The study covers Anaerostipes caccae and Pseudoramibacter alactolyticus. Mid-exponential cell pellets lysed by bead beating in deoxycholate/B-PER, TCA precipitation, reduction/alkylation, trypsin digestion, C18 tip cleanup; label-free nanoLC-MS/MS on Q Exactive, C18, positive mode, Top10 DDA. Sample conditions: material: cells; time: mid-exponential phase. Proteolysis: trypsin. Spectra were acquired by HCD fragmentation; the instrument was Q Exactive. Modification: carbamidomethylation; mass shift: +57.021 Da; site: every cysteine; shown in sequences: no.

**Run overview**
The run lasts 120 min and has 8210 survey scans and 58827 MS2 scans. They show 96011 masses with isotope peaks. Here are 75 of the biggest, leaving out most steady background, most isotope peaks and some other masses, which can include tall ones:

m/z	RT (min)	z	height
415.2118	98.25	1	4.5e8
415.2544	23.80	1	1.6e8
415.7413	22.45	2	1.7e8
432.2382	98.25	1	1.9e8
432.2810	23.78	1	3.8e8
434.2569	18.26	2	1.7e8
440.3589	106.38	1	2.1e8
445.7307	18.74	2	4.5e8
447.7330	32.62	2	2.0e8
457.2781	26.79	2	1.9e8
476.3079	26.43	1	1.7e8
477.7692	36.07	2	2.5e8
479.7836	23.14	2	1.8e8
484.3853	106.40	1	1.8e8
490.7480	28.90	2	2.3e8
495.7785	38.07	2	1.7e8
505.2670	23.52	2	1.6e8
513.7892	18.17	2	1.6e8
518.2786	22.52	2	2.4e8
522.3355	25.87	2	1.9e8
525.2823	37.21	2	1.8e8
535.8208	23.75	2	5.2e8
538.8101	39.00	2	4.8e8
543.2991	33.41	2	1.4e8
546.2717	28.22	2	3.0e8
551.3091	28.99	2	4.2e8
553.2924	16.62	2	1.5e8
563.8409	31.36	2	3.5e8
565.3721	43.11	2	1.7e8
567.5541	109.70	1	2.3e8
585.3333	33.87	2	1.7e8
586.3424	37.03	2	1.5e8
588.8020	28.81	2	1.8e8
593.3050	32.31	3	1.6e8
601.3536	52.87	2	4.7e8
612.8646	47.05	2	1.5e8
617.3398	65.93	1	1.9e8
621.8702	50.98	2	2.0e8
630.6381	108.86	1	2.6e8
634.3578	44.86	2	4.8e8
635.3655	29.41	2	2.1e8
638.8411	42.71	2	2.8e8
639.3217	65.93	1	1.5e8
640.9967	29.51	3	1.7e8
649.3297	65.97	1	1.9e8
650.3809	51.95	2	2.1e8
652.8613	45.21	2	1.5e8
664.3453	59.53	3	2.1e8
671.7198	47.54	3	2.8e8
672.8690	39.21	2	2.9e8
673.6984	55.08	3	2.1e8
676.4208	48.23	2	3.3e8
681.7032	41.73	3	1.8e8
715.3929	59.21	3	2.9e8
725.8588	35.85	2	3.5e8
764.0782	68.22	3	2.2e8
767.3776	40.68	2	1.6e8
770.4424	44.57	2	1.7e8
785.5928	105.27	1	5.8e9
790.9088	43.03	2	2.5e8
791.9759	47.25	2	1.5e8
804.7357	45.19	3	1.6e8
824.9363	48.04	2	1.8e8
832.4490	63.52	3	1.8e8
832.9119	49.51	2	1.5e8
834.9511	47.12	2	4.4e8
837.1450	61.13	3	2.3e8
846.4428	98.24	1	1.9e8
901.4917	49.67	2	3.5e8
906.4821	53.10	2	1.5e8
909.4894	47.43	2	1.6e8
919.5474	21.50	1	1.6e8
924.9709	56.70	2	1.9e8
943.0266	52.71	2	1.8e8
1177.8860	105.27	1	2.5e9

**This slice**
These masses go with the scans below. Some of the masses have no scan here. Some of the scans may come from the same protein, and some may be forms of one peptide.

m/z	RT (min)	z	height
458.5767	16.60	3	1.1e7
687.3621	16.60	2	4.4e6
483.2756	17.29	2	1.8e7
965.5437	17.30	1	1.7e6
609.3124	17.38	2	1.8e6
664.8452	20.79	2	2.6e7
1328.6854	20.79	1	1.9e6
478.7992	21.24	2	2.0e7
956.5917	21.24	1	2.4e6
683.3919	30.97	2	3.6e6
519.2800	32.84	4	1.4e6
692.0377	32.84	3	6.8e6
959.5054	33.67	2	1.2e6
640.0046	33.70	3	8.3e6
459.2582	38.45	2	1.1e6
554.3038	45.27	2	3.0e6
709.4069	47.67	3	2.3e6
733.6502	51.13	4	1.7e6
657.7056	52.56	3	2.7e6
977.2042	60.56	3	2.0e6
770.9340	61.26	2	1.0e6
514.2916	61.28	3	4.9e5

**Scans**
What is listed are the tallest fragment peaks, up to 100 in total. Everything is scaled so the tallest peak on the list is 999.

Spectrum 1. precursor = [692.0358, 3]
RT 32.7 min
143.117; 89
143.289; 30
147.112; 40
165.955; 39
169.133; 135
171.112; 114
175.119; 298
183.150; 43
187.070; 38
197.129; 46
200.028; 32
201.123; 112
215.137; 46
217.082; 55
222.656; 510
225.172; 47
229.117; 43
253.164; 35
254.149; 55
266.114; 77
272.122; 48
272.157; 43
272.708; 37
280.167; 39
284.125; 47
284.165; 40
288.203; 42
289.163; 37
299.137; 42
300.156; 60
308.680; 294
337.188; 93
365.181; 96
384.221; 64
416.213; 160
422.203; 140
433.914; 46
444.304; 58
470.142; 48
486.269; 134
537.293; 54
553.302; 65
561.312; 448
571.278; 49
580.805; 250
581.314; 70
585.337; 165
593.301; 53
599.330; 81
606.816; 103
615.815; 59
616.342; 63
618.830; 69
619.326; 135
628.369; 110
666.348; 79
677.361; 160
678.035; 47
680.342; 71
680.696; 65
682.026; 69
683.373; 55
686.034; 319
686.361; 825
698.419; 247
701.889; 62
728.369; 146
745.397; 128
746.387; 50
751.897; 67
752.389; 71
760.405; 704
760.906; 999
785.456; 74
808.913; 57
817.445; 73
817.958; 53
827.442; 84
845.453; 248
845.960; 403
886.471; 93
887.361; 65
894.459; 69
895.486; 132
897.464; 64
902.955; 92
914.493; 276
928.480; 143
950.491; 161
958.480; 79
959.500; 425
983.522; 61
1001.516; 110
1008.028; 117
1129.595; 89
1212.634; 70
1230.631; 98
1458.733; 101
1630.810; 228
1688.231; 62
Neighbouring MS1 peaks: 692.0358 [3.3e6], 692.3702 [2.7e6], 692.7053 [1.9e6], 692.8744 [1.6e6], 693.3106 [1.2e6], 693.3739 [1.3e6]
Fragment assignments: 686.361: prec-NH3+++; 222.656: y3++; 959.500: y17++; 686.034: prec-H2O+++; 175.119: y1+; 308.680: y5++; 914.493: b8+; 580.805: y10++; 698.419: b6+; 1630.810: b15+; 585.337: b5+; 950.491: b17++; 416.213: internal-SQTV; 728.369: y6-NH3+; 928.480: y8-NH3+; 486.269: b4+; 745.397: y6+; 201.123: internal-IS; 1001.516: b9+; 606.816: b11-H2O++; 1458.733: b13+; 1230.631: b11+; 902.955: y16++; 1129.595: b10+; 827.442: y7-NH3+; 599.330: y5-NH3+; 785.456: b7+; 1212.634: b11-H2O+; 384.221: b7-H2O++; 897.464: b8-NH3+; 983.522: b9-H2O+; 615.815: b11++; 444.304: y3+; 217.082: internal-SE; 537.293: y9++; 229.117: internal-EV; 284.165: b5-H2O++; 280.167: y4++; 187.070: internal-EG; 253.164: b2-NH3+
Best match: RISEVISESQTVEGDLRR [confident]

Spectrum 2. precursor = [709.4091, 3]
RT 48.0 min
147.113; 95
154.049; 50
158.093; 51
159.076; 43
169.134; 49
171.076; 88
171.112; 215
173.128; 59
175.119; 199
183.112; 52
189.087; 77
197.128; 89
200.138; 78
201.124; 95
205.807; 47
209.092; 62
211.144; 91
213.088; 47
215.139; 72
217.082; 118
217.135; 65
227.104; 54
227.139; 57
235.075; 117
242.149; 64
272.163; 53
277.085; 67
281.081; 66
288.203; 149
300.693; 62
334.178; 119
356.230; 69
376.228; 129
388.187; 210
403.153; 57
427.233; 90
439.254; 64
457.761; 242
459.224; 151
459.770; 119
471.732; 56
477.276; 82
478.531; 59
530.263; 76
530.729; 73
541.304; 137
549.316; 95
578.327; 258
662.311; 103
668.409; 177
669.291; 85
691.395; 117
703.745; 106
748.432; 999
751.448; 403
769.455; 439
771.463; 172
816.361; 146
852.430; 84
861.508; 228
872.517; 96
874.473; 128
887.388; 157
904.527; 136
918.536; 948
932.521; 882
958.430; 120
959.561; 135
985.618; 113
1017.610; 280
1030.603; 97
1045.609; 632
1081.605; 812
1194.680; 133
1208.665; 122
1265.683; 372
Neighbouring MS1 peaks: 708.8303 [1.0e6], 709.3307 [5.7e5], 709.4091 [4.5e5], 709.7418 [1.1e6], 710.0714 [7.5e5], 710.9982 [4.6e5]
Fragment assignments: 748.432: y7+; 918.536: y9+; 932.521: b8+; 1081.605: y10+; 1045.609: b9+; 769.455: b7+; 751.448: b7-H2O+; 1265.683: b11+; 1017.610: a9+; 578.327: y5+; 457.761: b8-H2O++; 861.508: y8+; 171.112: internal-IG; 175.119: y1+; 668.409: b6+; 541.304: y10++; 904.527: a8+; 1194.680: y11+; 376.228: b7-H2O++; 1208.665: b10+; 459.770: y9++; 334.178: internal-IYG; 197.128: internal-LT-H2O; 171.076: internal-TS-H2O; 477.276: y4+; 189.087: internal-TS; 215.139: internal-LT; 272.163: internal-GLT; 158.093: y1-NH3+
Best match: RVEIGLTYIYGIGLTSSKR [confident]

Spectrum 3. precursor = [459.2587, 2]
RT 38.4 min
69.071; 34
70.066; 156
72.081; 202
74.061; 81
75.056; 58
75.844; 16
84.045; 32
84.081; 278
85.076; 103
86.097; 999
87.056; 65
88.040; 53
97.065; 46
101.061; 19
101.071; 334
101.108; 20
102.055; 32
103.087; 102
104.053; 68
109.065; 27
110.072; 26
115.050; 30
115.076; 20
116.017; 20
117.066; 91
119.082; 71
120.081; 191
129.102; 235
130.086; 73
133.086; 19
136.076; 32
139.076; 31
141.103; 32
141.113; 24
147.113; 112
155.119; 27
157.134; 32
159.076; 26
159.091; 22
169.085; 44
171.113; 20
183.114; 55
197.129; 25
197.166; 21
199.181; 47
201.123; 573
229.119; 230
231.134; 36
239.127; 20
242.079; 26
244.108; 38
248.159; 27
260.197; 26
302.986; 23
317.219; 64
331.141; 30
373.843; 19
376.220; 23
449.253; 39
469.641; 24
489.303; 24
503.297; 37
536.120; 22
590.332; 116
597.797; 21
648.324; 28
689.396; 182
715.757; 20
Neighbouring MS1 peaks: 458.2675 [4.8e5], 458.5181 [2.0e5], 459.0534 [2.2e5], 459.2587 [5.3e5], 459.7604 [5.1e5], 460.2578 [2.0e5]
Fragment assignments: 86.097: imm. L/I; 201.123: a2+; 84.081: imm. K-NH3; 129.102: y1-H2O+; 229.119: b2+; 72.081: imm. V; 689.396: y6+; 590.332: y5+; 147.113: y1+; 130.086: y1-NH3+; 317.219: y3+; 88.040: a1+; 244.108: internal-WG; 503.297: y4+; 331.141: internal-SWG; 260.197: y2+; 159.091: imm. W; 101.108: imm. K; 171.113: internal-GI
Best match: DLVSWGIK [confident]

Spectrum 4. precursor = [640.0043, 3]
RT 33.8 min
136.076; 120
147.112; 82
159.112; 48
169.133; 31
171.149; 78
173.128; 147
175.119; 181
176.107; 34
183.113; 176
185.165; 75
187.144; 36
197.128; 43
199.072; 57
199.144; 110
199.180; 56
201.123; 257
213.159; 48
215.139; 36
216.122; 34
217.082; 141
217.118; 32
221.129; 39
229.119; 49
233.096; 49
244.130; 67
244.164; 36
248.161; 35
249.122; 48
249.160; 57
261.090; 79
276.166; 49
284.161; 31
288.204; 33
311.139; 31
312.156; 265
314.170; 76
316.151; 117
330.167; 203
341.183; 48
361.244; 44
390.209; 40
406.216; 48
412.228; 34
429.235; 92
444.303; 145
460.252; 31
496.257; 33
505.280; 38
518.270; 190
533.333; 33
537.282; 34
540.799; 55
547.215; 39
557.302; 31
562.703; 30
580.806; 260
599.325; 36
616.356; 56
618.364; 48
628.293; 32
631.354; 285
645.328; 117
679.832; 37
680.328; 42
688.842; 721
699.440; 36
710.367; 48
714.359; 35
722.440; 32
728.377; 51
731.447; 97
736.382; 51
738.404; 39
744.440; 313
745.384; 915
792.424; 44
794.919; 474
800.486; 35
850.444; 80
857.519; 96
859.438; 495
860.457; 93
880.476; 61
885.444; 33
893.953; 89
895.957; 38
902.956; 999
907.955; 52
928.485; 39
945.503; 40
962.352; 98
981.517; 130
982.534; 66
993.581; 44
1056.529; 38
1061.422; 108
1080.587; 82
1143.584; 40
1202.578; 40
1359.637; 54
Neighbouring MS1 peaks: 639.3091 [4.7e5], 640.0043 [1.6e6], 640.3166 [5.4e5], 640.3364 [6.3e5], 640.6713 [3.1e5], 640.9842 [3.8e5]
Compared with scan 1, this peptide measures about 156.09 Da lighter. Shared peaks include that scan's y1+, y3+, y6+, y9++, y10++ and y16++. Shifted by that mass: scan 1's b4+ to 330.167 (b3+ here), b5+ to 429.235 (b4+ here).
Fragment assignments: 902.956: y16++; 745.384: y6+; 688.842: y12++; 859.438: y15++; 794.919: y14++; 312.156: b3-H2O+; 580.806: y10++; 201.123: b2+; 330.167: b3+; 175.119: y1+; 183.113: b2-H2O+; 173.128: a2+; 444.303: y3+; 217.082: internal-SE; 645.328: y11++; 316.151: internal-SEV; 429.235: b4+; 893.953: y16-H2O++; 850.444: y15-H2O++; 185.165: internal-VI-CO; 199.072: internal-SE-H2O; 616.356: y5+; 728.377: y6-NH3+; 736.382: y13-H2O++; 229.119: internal-EV; 213.159: internal-VI; 680.328: y12-NH3++; 1143.584: y10-NH3+; 945.503: y8+; 928.485: y8-NH3+; 1056.529: b10-H2O+; 679.832: y12-H2O++; 599.325: y5-NH3+; 537.282: y9++
Best match: ISEVISESQTVEGDLRR [confident]

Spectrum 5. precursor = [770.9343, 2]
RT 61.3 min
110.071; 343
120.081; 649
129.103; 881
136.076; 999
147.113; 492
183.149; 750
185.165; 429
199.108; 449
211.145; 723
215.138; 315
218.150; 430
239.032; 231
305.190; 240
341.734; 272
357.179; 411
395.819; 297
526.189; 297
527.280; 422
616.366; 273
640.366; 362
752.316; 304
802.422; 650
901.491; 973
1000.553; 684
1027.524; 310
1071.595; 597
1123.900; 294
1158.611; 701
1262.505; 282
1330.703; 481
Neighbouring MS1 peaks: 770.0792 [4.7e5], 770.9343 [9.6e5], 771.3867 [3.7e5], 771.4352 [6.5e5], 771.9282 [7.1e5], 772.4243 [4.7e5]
Fragment assignments: 901.491: y9+; 129.103: y1-H2O+; 183.149: a2+; 211.145: b2+; 1158.611: y12+; 1000.553: y10+; 802.422: y8+; 1071.595: y11+; 147.113: y1+; 1330.703: y14+; 199.108: internal-PT; 218.150: y2+; 527.280: internal-PTASAV; 640.366: b7+; 616.366: y6+
Best match: LPTASAVVADVIDAAK [confident]

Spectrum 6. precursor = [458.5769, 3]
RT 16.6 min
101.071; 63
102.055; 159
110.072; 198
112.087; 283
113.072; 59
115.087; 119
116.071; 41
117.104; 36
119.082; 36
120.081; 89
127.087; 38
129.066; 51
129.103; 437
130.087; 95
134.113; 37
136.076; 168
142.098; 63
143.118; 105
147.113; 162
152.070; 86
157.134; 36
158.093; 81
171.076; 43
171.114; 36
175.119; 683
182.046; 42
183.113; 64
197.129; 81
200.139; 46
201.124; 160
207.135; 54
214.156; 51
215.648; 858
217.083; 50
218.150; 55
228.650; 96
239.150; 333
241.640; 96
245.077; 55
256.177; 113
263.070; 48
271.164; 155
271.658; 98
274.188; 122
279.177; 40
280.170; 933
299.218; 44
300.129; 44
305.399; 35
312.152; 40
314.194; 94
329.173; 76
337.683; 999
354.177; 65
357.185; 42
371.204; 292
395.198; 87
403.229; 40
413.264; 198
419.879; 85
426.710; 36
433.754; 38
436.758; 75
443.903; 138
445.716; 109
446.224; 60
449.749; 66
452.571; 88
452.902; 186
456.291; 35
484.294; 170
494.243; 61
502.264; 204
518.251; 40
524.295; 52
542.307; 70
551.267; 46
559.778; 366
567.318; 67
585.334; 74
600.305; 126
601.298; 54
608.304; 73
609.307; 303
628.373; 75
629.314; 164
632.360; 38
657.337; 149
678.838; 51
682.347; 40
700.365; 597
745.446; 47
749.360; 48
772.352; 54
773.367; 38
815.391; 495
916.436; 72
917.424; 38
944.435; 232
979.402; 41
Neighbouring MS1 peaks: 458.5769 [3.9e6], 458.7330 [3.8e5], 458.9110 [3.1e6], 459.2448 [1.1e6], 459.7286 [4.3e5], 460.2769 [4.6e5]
Fragment assignments: 337.683: y5++; 280.170: y4++; 215.648: y3++; 175.119: y1+; 700.365: b6+; 815.391: b7+; 559.778: y9++; 239.150: b2-NH3+; 371.204: b3+; 112.087: imm. R-NH3; 944.435: b8+; 502.264: y8++; 413.264: y3-NH3+; 452.902: prec-NH3+++; 629.314: y10-NH3++; 102.055: imm. E; 271.164: y4-H2O++; 657.337: y5-NH3+; 600.305: b10++; 256.177: b2+; 445.716: y7++; 271.658: y4-NH3++; 314.194: y2-NH3+; 452.571: prec-H2O+++; 395.198: y6++; 158.093: y1-NH3+; 329.173: y5-NH3++; 585.334: b5+; 916.436: a8+; 542.307: y4-NH3+; 354.177: b3-NH3+; 245.077: internal-DE; 772.352: y6-NH3+; 207.135: y3-NH3++; 217.083: internal-TD; 551.267: y9-NH3++; 682.347: b6-H2O+
Best match: VRDLTDDEVRR [confident]

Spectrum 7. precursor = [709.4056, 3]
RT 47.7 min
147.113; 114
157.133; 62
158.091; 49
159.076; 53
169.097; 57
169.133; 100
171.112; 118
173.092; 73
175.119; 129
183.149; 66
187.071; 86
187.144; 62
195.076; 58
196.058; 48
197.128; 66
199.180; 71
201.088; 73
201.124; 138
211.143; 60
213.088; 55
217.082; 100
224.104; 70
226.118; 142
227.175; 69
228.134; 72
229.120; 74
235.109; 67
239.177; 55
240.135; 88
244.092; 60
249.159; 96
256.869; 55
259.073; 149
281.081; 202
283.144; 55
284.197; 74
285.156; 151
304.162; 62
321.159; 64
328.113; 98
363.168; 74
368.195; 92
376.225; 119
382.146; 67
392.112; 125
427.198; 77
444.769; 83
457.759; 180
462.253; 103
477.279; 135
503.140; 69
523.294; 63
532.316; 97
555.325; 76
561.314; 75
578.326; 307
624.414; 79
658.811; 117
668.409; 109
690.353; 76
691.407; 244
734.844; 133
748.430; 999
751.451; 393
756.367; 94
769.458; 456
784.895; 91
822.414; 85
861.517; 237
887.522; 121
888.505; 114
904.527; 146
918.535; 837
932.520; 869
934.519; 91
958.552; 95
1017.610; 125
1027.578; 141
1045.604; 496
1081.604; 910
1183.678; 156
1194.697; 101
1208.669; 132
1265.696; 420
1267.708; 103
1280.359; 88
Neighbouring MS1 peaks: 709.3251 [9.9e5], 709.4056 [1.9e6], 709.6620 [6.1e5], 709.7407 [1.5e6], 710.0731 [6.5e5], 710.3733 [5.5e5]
Same precursor as scan 2 and at about the same time. Recurring here: scan 2's b11+, y1+, y4+, y5+, y7+, y8+, y9+ and y10+.
Fragment assignments: 748.430: y7+; 1081.604: y10+; 932.520: b8+; 918.535: y9+; 1045.604: b9+; 769.458: b7+; 1265.696: b11+; 751.451: b7-H2O+; 578.326: y5+; 691.407: y6+; 861.517: y8+; 457.759: b8-H2O++; 904.527: a8+; 201.124: internal-VE-CO; 477.279: y4+; 1208.669: b10+; 175.119: y1+; 1017.610: a9+; 376.225: b7-H2O++; 171.112: internal-IG; 668.409: b6+; 368.195: b3-NH3+; 555.325: b5+; 229.120: internal-VE; 284.197: internal-IGL; 228.134: internal-GIG; 158.091: y1-NH3+
Best match: RVEIGLTYIYGIGLTSSKR [confident]

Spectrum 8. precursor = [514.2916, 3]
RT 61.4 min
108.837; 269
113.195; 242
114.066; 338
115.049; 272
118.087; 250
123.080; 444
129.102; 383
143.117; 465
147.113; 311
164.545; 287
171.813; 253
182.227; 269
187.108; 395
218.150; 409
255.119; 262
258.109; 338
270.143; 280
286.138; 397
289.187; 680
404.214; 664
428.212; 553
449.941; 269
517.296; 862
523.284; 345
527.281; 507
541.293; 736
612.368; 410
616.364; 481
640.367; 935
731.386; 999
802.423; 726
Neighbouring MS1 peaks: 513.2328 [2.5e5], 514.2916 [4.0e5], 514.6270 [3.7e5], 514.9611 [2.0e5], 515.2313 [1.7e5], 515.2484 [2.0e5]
Same neutral mass as scan 5, at another charge and at about the same time. The peaks in common include that scan's b7+, y1+, y2+, y6+ and y8+.
Fragment assignments: 731.386: y7+; 640.367: b7+; 517.296: y5+; 541.293: b6+; 802.423: y8+; 289.187: y3+; 404.214: y4+; 428.212: internal-PTASA; 527.281: internal-PTASAV; 616.364: y6+; 612.368: a7+; 218.150: y2+; 286.138: internal-VAD; 129.102: y1-H2O+; 523.284: b6-H2O+; 258.109: internal-DAA; 147.113: y1+; 270.143: internal-PTA
Best match: LPTASAVVADVIDAAK [confident]

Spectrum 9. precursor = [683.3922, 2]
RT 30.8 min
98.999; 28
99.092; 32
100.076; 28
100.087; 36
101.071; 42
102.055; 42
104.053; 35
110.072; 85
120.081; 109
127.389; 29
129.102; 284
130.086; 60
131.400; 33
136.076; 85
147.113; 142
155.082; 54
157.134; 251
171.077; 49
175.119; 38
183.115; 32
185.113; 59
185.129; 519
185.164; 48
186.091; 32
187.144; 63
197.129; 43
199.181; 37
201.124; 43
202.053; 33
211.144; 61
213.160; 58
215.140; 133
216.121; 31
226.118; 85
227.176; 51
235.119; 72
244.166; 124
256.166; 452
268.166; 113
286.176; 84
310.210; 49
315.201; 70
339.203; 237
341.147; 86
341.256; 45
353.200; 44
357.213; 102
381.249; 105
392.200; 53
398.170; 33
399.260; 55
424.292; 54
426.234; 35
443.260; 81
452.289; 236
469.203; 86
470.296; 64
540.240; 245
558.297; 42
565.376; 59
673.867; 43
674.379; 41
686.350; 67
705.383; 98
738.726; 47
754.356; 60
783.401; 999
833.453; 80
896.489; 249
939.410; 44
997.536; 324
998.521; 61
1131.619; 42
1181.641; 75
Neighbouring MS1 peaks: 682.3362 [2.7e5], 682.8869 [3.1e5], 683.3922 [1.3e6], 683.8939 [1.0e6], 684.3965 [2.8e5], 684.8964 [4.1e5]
Fragment assignments: 783.401: y7+; 185.129: b2+; 256.166: b3+; 997.536: y9+; 129.102: y1-H2O+; 157.134: a2+; 896.489: y8+; 540.240: internal-PQDQA; 339.203: internal-LPQ; 452.289: b5-H2O+; 147.113: y1+; 215.140: internal-LT; 244.166: y2+; 268.166: internal-ALT-H2O; 357.213: internal-AALT; 469.203: internal-PQDQ; 341.147: internal-PQD; 226.118: internal-PQ; 286.176: internal-ALT; 443.260: y4+; 1181.641: y11+; 315.201: y3+; 686.350: y6+; 470.296: b5+; 187.144: internal-LT-CO; 211.144: internal-LP; 130.086: y1-NH3+; 565.376: b6-H2O+; 399.260: internal-ALTL; 392.200: y7++; 197.129: internal-LT-H2O; 558.297: y5+; 101.071: imm. Q; 674.379: prec-H2O++; 426.234: y4-NH3+
Best match: IAALTLPQDQAPK [confident]

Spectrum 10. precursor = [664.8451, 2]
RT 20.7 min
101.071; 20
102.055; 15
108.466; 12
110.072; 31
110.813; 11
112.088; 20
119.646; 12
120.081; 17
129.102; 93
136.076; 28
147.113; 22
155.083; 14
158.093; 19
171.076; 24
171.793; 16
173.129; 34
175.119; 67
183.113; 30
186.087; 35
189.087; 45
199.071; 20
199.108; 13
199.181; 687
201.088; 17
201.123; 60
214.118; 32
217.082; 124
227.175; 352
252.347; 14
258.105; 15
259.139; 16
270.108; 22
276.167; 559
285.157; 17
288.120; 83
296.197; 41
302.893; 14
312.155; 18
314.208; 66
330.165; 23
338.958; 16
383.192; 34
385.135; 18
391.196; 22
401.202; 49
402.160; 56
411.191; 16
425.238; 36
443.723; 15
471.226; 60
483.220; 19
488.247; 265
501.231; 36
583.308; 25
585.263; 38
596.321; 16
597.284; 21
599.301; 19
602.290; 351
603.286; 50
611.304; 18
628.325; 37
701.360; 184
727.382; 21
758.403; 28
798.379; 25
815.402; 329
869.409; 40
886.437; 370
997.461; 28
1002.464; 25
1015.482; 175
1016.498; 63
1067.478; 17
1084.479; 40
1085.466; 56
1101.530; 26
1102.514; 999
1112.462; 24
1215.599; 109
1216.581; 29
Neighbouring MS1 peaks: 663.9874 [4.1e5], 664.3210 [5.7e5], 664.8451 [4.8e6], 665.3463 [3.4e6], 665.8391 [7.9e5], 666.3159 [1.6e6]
Fragment assignments: 1102.514: y10+; 199.181: a2+; 276.167: y2+; 886.437: y8+; 227.175: b2+; 602.290: y5+; 815.402: y7+; 488.247: y4+; 701.360: y6+; 1015.482: y9+; 217.082: internal-SE; 1215.599: y11+; 288.120: internal-SEA; 175.119: y1+; 314.208: b3+; 201.123: internal-LS; 402.160: internal-SEAN; 401.202: internal-LSEA; 189.087: internal-SE-CO; 296.197: b3-H2O+; 869.409: y8-NH3+; 585.263: y5-NH3+; 628.325: b6+; 425.238: b4-H2O+; 186.087: internal-AN; 173.129: internal-LS-CO; 214.118: internal-NV; 183.113: internal-LS-H2O; 997.461: y9-H2O+; 798.379: y7-NH3+; 330.165: internal-LSE; 391.196: y3+; 270.108: internal-SEA-H2O; 112.088: imm. R-NH3; 199.071: internal-SE-H2O; 158.093: y1-NH3+; 599.301: y11-H2O++; 312.155: internal-LSE-H2O; 611.304: b6-NH3+; 201.088: internal-EA; 285.157: internal-ANV; 259.139: y2-NH3+; 443.723: y8++; 102.055: imm. E
Best match: ILSEANVNPDTR [confident]

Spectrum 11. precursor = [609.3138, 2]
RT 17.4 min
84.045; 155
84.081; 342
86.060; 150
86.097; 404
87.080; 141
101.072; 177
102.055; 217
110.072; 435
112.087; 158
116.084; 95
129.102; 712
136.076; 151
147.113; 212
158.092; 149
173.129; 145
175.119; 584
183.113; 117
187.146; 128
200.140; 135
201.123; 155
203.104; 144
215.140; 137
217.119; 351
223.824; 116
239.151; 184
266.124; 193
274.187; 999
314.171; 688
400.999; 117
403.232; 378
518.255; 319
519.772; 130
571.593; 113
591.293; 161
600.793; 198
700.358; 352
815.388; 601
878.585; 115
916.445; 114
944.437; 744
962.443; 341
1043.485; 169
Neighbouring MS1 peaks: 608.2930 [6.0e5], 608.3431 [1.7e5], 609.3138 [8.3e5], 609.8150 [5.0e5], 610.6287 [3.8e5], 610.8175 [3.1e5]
Against scan 6, this peptide measures about 156.10 Da lighter. The peaks in common include that scan's b6+, b7+, b8+ and y1+.
Fragment assignments: 274.187: y2+; 944.437: b8+; 815.388: b7+; 175.119: y1+; 86.097: imm. L/I; 403.232: y3+; 700.358: b6+; 962.443: y8+; 518.255: y4+; 102.055: imm. E; 600.793: prec-NH3++; 239.151: b2-NH3+; 1043.485: b9+; 112.087: imm. R-NH3; 84.045: imm. E-H2O; 158.092: y1-NH3+; 215.140: internal-LT; 187.146: internal-LT-CO
Best match: VRDLTDDEVR [confident]

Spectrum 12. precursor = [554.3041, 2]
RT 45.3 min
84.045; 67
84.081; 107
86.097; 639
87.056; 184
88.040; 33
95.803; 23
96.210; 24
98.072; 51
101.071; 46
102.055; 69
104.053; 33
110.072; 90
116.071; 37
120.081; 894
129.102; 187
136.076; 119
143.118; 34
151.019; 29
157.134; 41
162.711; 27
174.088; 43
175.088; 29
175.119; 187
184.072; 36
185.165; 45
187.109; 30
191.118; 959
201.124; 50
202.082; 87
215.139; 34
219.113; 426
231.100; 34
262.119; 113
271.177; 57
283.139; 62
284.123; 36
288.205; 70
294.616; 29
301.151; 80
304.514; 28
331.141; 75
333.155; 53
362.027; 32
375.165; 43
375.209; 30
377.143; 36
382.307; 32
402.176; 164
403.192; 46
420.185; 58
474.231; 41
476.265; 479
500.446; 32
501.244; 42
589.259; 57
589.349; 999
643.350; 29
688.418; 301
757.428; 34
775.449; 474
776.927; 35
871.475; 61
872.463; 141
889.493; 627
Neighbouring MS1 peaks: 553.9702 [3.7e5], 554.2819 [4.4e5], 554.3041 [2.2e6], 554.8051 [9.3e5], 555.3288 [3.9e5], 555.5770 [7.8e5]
Fragment assignments: 589.349: y5+; 191.118: a2+; 120.081: imm. F; 86.097: imm. L/I; 889.493: y8+; 476.265: y4+; 775.449: y7+; 219.113: b2+; 688.418: y6+; 175.119: y1+; 87.056: imm. N; 402.176: b4-H2O+; 872.463: y8-NH3+; 262.119: internal-FN; 202.082: internal-NS; 301.151: internal-NSV; 288.205: y2+; 283.139: internal-NSV-H2O; 871.475: y8-H2O+; 420.185: b4+; 271.177: y2-NH3+; 333.155: b3+; 174.088: internal-NS-CO; 501.244: b5-H2O+; 184.072: internal-NS-H2O; 104.053: imm. M; 187.109: internal-SV
Best match: AFNSVLGMIR [confident]

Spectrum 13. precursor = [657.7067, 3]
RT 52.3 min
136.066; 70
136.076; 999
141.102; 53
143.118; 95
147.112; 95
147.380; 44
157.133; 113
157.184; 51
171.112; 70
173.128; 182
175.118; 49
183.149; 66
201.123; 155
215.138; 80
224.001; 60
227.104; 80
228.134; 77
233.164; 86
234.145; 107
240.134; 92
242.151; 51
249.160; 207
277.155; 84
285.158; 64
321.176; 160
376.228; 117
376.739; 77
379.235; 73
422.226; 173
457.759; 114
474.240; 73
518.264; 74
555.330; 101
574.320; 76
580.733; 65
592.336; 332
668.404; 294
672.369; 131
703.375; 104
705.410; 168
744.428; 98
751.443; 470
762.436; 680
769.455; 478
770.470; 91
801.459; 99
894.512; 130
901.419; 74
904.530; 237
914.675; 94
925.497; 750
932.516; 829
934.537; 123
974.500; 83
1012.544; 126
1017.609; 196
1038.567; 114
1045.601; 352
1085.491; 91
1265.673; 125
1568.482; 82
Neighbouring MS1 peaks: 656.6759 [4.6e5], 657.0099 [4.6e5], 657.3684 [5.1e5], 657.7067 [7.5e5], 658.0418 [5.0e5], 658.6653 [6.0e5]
Fragment assignments: 136.076: imm. Y; 932.516: b8+; 925.497: y9+; 762.436: y8+; 769.455: b7+; 751.443: b7-H2O+; 1045.601: b9+; 592.336: y6+; 668.404: b6+; 249.160: internal-YI-CO; 1017.609: a9+; 422.226: y4+; 705.410: y7+; 321.176: y3+; 1265.673: b11+; 376.228: b7-H2O++; 457.759: b8-H2O++; 1038.567: y10+; 234.145: y2+; 555.330: b5+; 744.428: y8-H2O+; 143.118: internal-IG-CO; 147.112: y1+; 277.155: internal-YI; 215.138: internal-LT; 228.134: internal-GIG; 574.320: y6-H2O+; 171.112: internal-IG
Best match: RVEIGLTYIYGIGLTSSK via the M+1 peak [confident]

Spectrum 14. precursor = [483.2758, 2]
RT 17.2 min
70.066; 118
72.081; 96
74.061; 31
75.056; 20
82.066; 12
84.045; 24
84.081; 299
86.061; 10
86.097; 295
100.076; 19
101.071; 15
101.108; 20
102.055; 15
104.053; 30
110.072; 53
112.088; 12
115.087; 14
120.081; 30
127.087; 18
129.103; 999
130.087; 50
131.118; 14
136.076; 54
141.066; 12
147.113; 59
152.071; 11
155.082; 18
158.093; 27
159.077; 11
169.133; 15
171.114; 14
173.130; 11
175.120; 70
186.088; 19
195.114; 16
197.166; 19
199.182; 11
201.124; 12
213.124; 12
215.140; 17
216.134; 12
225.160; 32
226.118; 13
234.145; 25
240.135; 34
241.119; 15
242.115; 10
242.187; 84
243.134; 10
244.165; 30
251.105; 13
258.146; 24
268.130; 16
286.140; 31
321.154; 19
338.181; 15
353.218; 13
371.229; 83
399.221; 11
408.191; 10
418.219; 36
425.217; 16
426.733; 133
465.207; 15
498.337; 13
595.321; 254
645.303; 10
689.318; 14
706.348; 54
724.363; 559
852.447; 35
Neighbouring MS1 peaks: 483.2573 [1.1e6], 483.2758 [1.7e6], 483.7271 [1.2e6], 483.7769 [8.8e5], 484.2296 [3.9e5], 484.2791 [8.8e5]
Fragment assignments: 724.363: y6+; 84.081: imm. K-NH3; 86.097: imm. L/I; 595.321: y5+; 426.733: y7++; 242.187: b2+; 371.229: b3+; 175.120: y1+; 706.348: y6-H2O+; 136.076: imm. Y; 418.219: y7-NH3++; 240.135: internal-KE-H2O; 225.160: b2-NH3+; 158.093: y1-NH3+; 234.145: b4-NH3++; 258.146: internal-KE; 84.045: imm. E-H2O; 101.108: imm. K; 321.154: y2-NH3+; 215.140: internal-EI-CO; 425.217: y3+; 465.207: y4-NH3+; 102.055: imm. E; 338.181: y2+; 171.114: internal-IG; 353.218: b3-H2O+; 251.105: internal-SY; 112.088: imm. R-NH3; 408.191: y3-NH3+; 243.134: internal-EI
Best match: LKEIGSYR [confident]

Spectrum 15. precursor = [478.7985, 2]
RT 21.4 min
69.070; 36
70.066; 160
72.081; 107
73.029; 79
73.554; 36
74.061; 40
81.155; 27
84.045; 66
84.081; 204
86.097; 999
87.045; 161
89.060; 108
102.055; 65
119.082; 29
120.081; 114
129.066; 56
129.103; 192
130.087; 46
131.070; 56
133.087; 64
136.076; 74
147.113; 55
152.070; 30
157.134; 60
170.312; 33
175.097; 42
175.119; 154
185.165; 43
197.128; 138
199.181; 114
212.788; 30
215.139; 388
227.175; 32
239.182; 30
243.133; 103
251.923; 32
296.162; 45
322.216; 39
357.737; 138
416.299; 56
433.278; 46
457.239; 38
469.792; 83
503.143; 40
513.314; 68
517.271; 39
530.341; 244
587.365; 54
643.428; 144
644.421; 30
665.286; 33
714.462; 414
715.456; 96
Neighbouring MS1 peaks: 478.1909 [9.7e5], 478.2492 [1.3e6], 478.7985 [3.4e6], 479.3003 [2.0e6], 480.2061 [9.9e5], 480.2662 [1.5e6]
Fragment assignments: 86.097: imm. L/I; 714.462: y6+; 215.139: a2+; 530.341: y4+; 84.081: imm. K-NH3; 175.119: y1+; 643.428: y5+; 357.737: y6++; 243.133: b2+; 469.792: prec-H2O++; 513.314: y4-NH3+; 84.045: imm. E-H2O; 102.055: a1+; 416.299: y3+; 296.162: b3-H2O+; 322.216: y5++
Best match: EIALNIKR [confident]

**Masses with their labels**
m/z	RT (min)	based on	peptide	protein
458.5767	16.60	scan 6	VRDLTDDEVRR	rpsM
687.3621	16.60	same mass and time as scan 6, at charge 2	VRDLTDDEVRR	rpsM
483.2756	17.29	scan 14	LKEIGSYR	rpsM
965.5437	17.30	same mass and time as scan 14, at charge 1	LKEIGSYR	rpsM
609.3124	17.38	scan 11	VRDLTDDEVR	rpsM
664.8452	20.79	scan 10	ILSEANVNPDTR	rpsM
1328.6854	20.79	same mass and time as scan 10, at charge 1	ILSEANVNPDTR	rpsM
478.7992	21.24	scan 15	EIALNIKR	rpsM
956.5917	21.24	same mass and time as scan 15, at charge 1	EIALNIKR	rpsM
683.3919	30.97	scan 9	IAALTLPQDQAPK	rex
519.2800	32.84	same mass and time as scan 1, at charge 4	RISEVISESQTVEGDLRR	rpsM
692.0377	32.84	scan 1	RISEVISESQTVEGDLRR	rpsM
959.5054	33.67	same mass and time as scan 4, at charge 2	ISEVISESQTVEGDLRR	rpsM
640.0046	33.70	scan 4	ISEVISESQTVEGDLRR	rpsM
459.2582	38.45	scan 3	DLVSWGIK	rex
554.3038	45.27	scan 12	AFNSVLGMIR	Homoserine dehydrogenase (B0MH05)
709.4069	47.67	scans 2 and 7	RVEIGLTYIYGIGLTSSKR	rpsM
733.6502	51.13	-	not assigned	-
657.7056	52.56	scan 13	RVEIGLTYIYGIGLTSSK via the M+1 peak	rpsM
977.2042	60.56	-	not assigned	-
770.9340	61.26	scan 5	LPTASAVVADVIDAAK	Homoserine dehydrogenase (B0MH05)
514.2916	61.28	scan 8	LPTASAVVADVIDAAK	Homoserine dehydrogenase (B0MH05)

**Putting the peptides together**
- Scans 1, 2, 4, 6, 7, 10, 11, 13, 14 and 15: 9 peptides of Small ribosomal subunit protein uS13 (rpsM, B0MGW1, Anaerostipes caccae). These scans cover residues 14-88 of its 122 residues.
- Scans 3 and 9: 2 peptides of Redox-sensing transcriptional repressor Rex (rex, B0MCI2, Anaerostipes caccae). These scans cover residues 149-161 and 165-172 of its 216 residues.
- Scans 5, 8 and 12: 2 peptides of Homoserine dehydrogenase (ANACAC_03242, B0MH05, Anaerostipes caccae). These scans cover residues 299-314 and 391-400 of its 404 residues.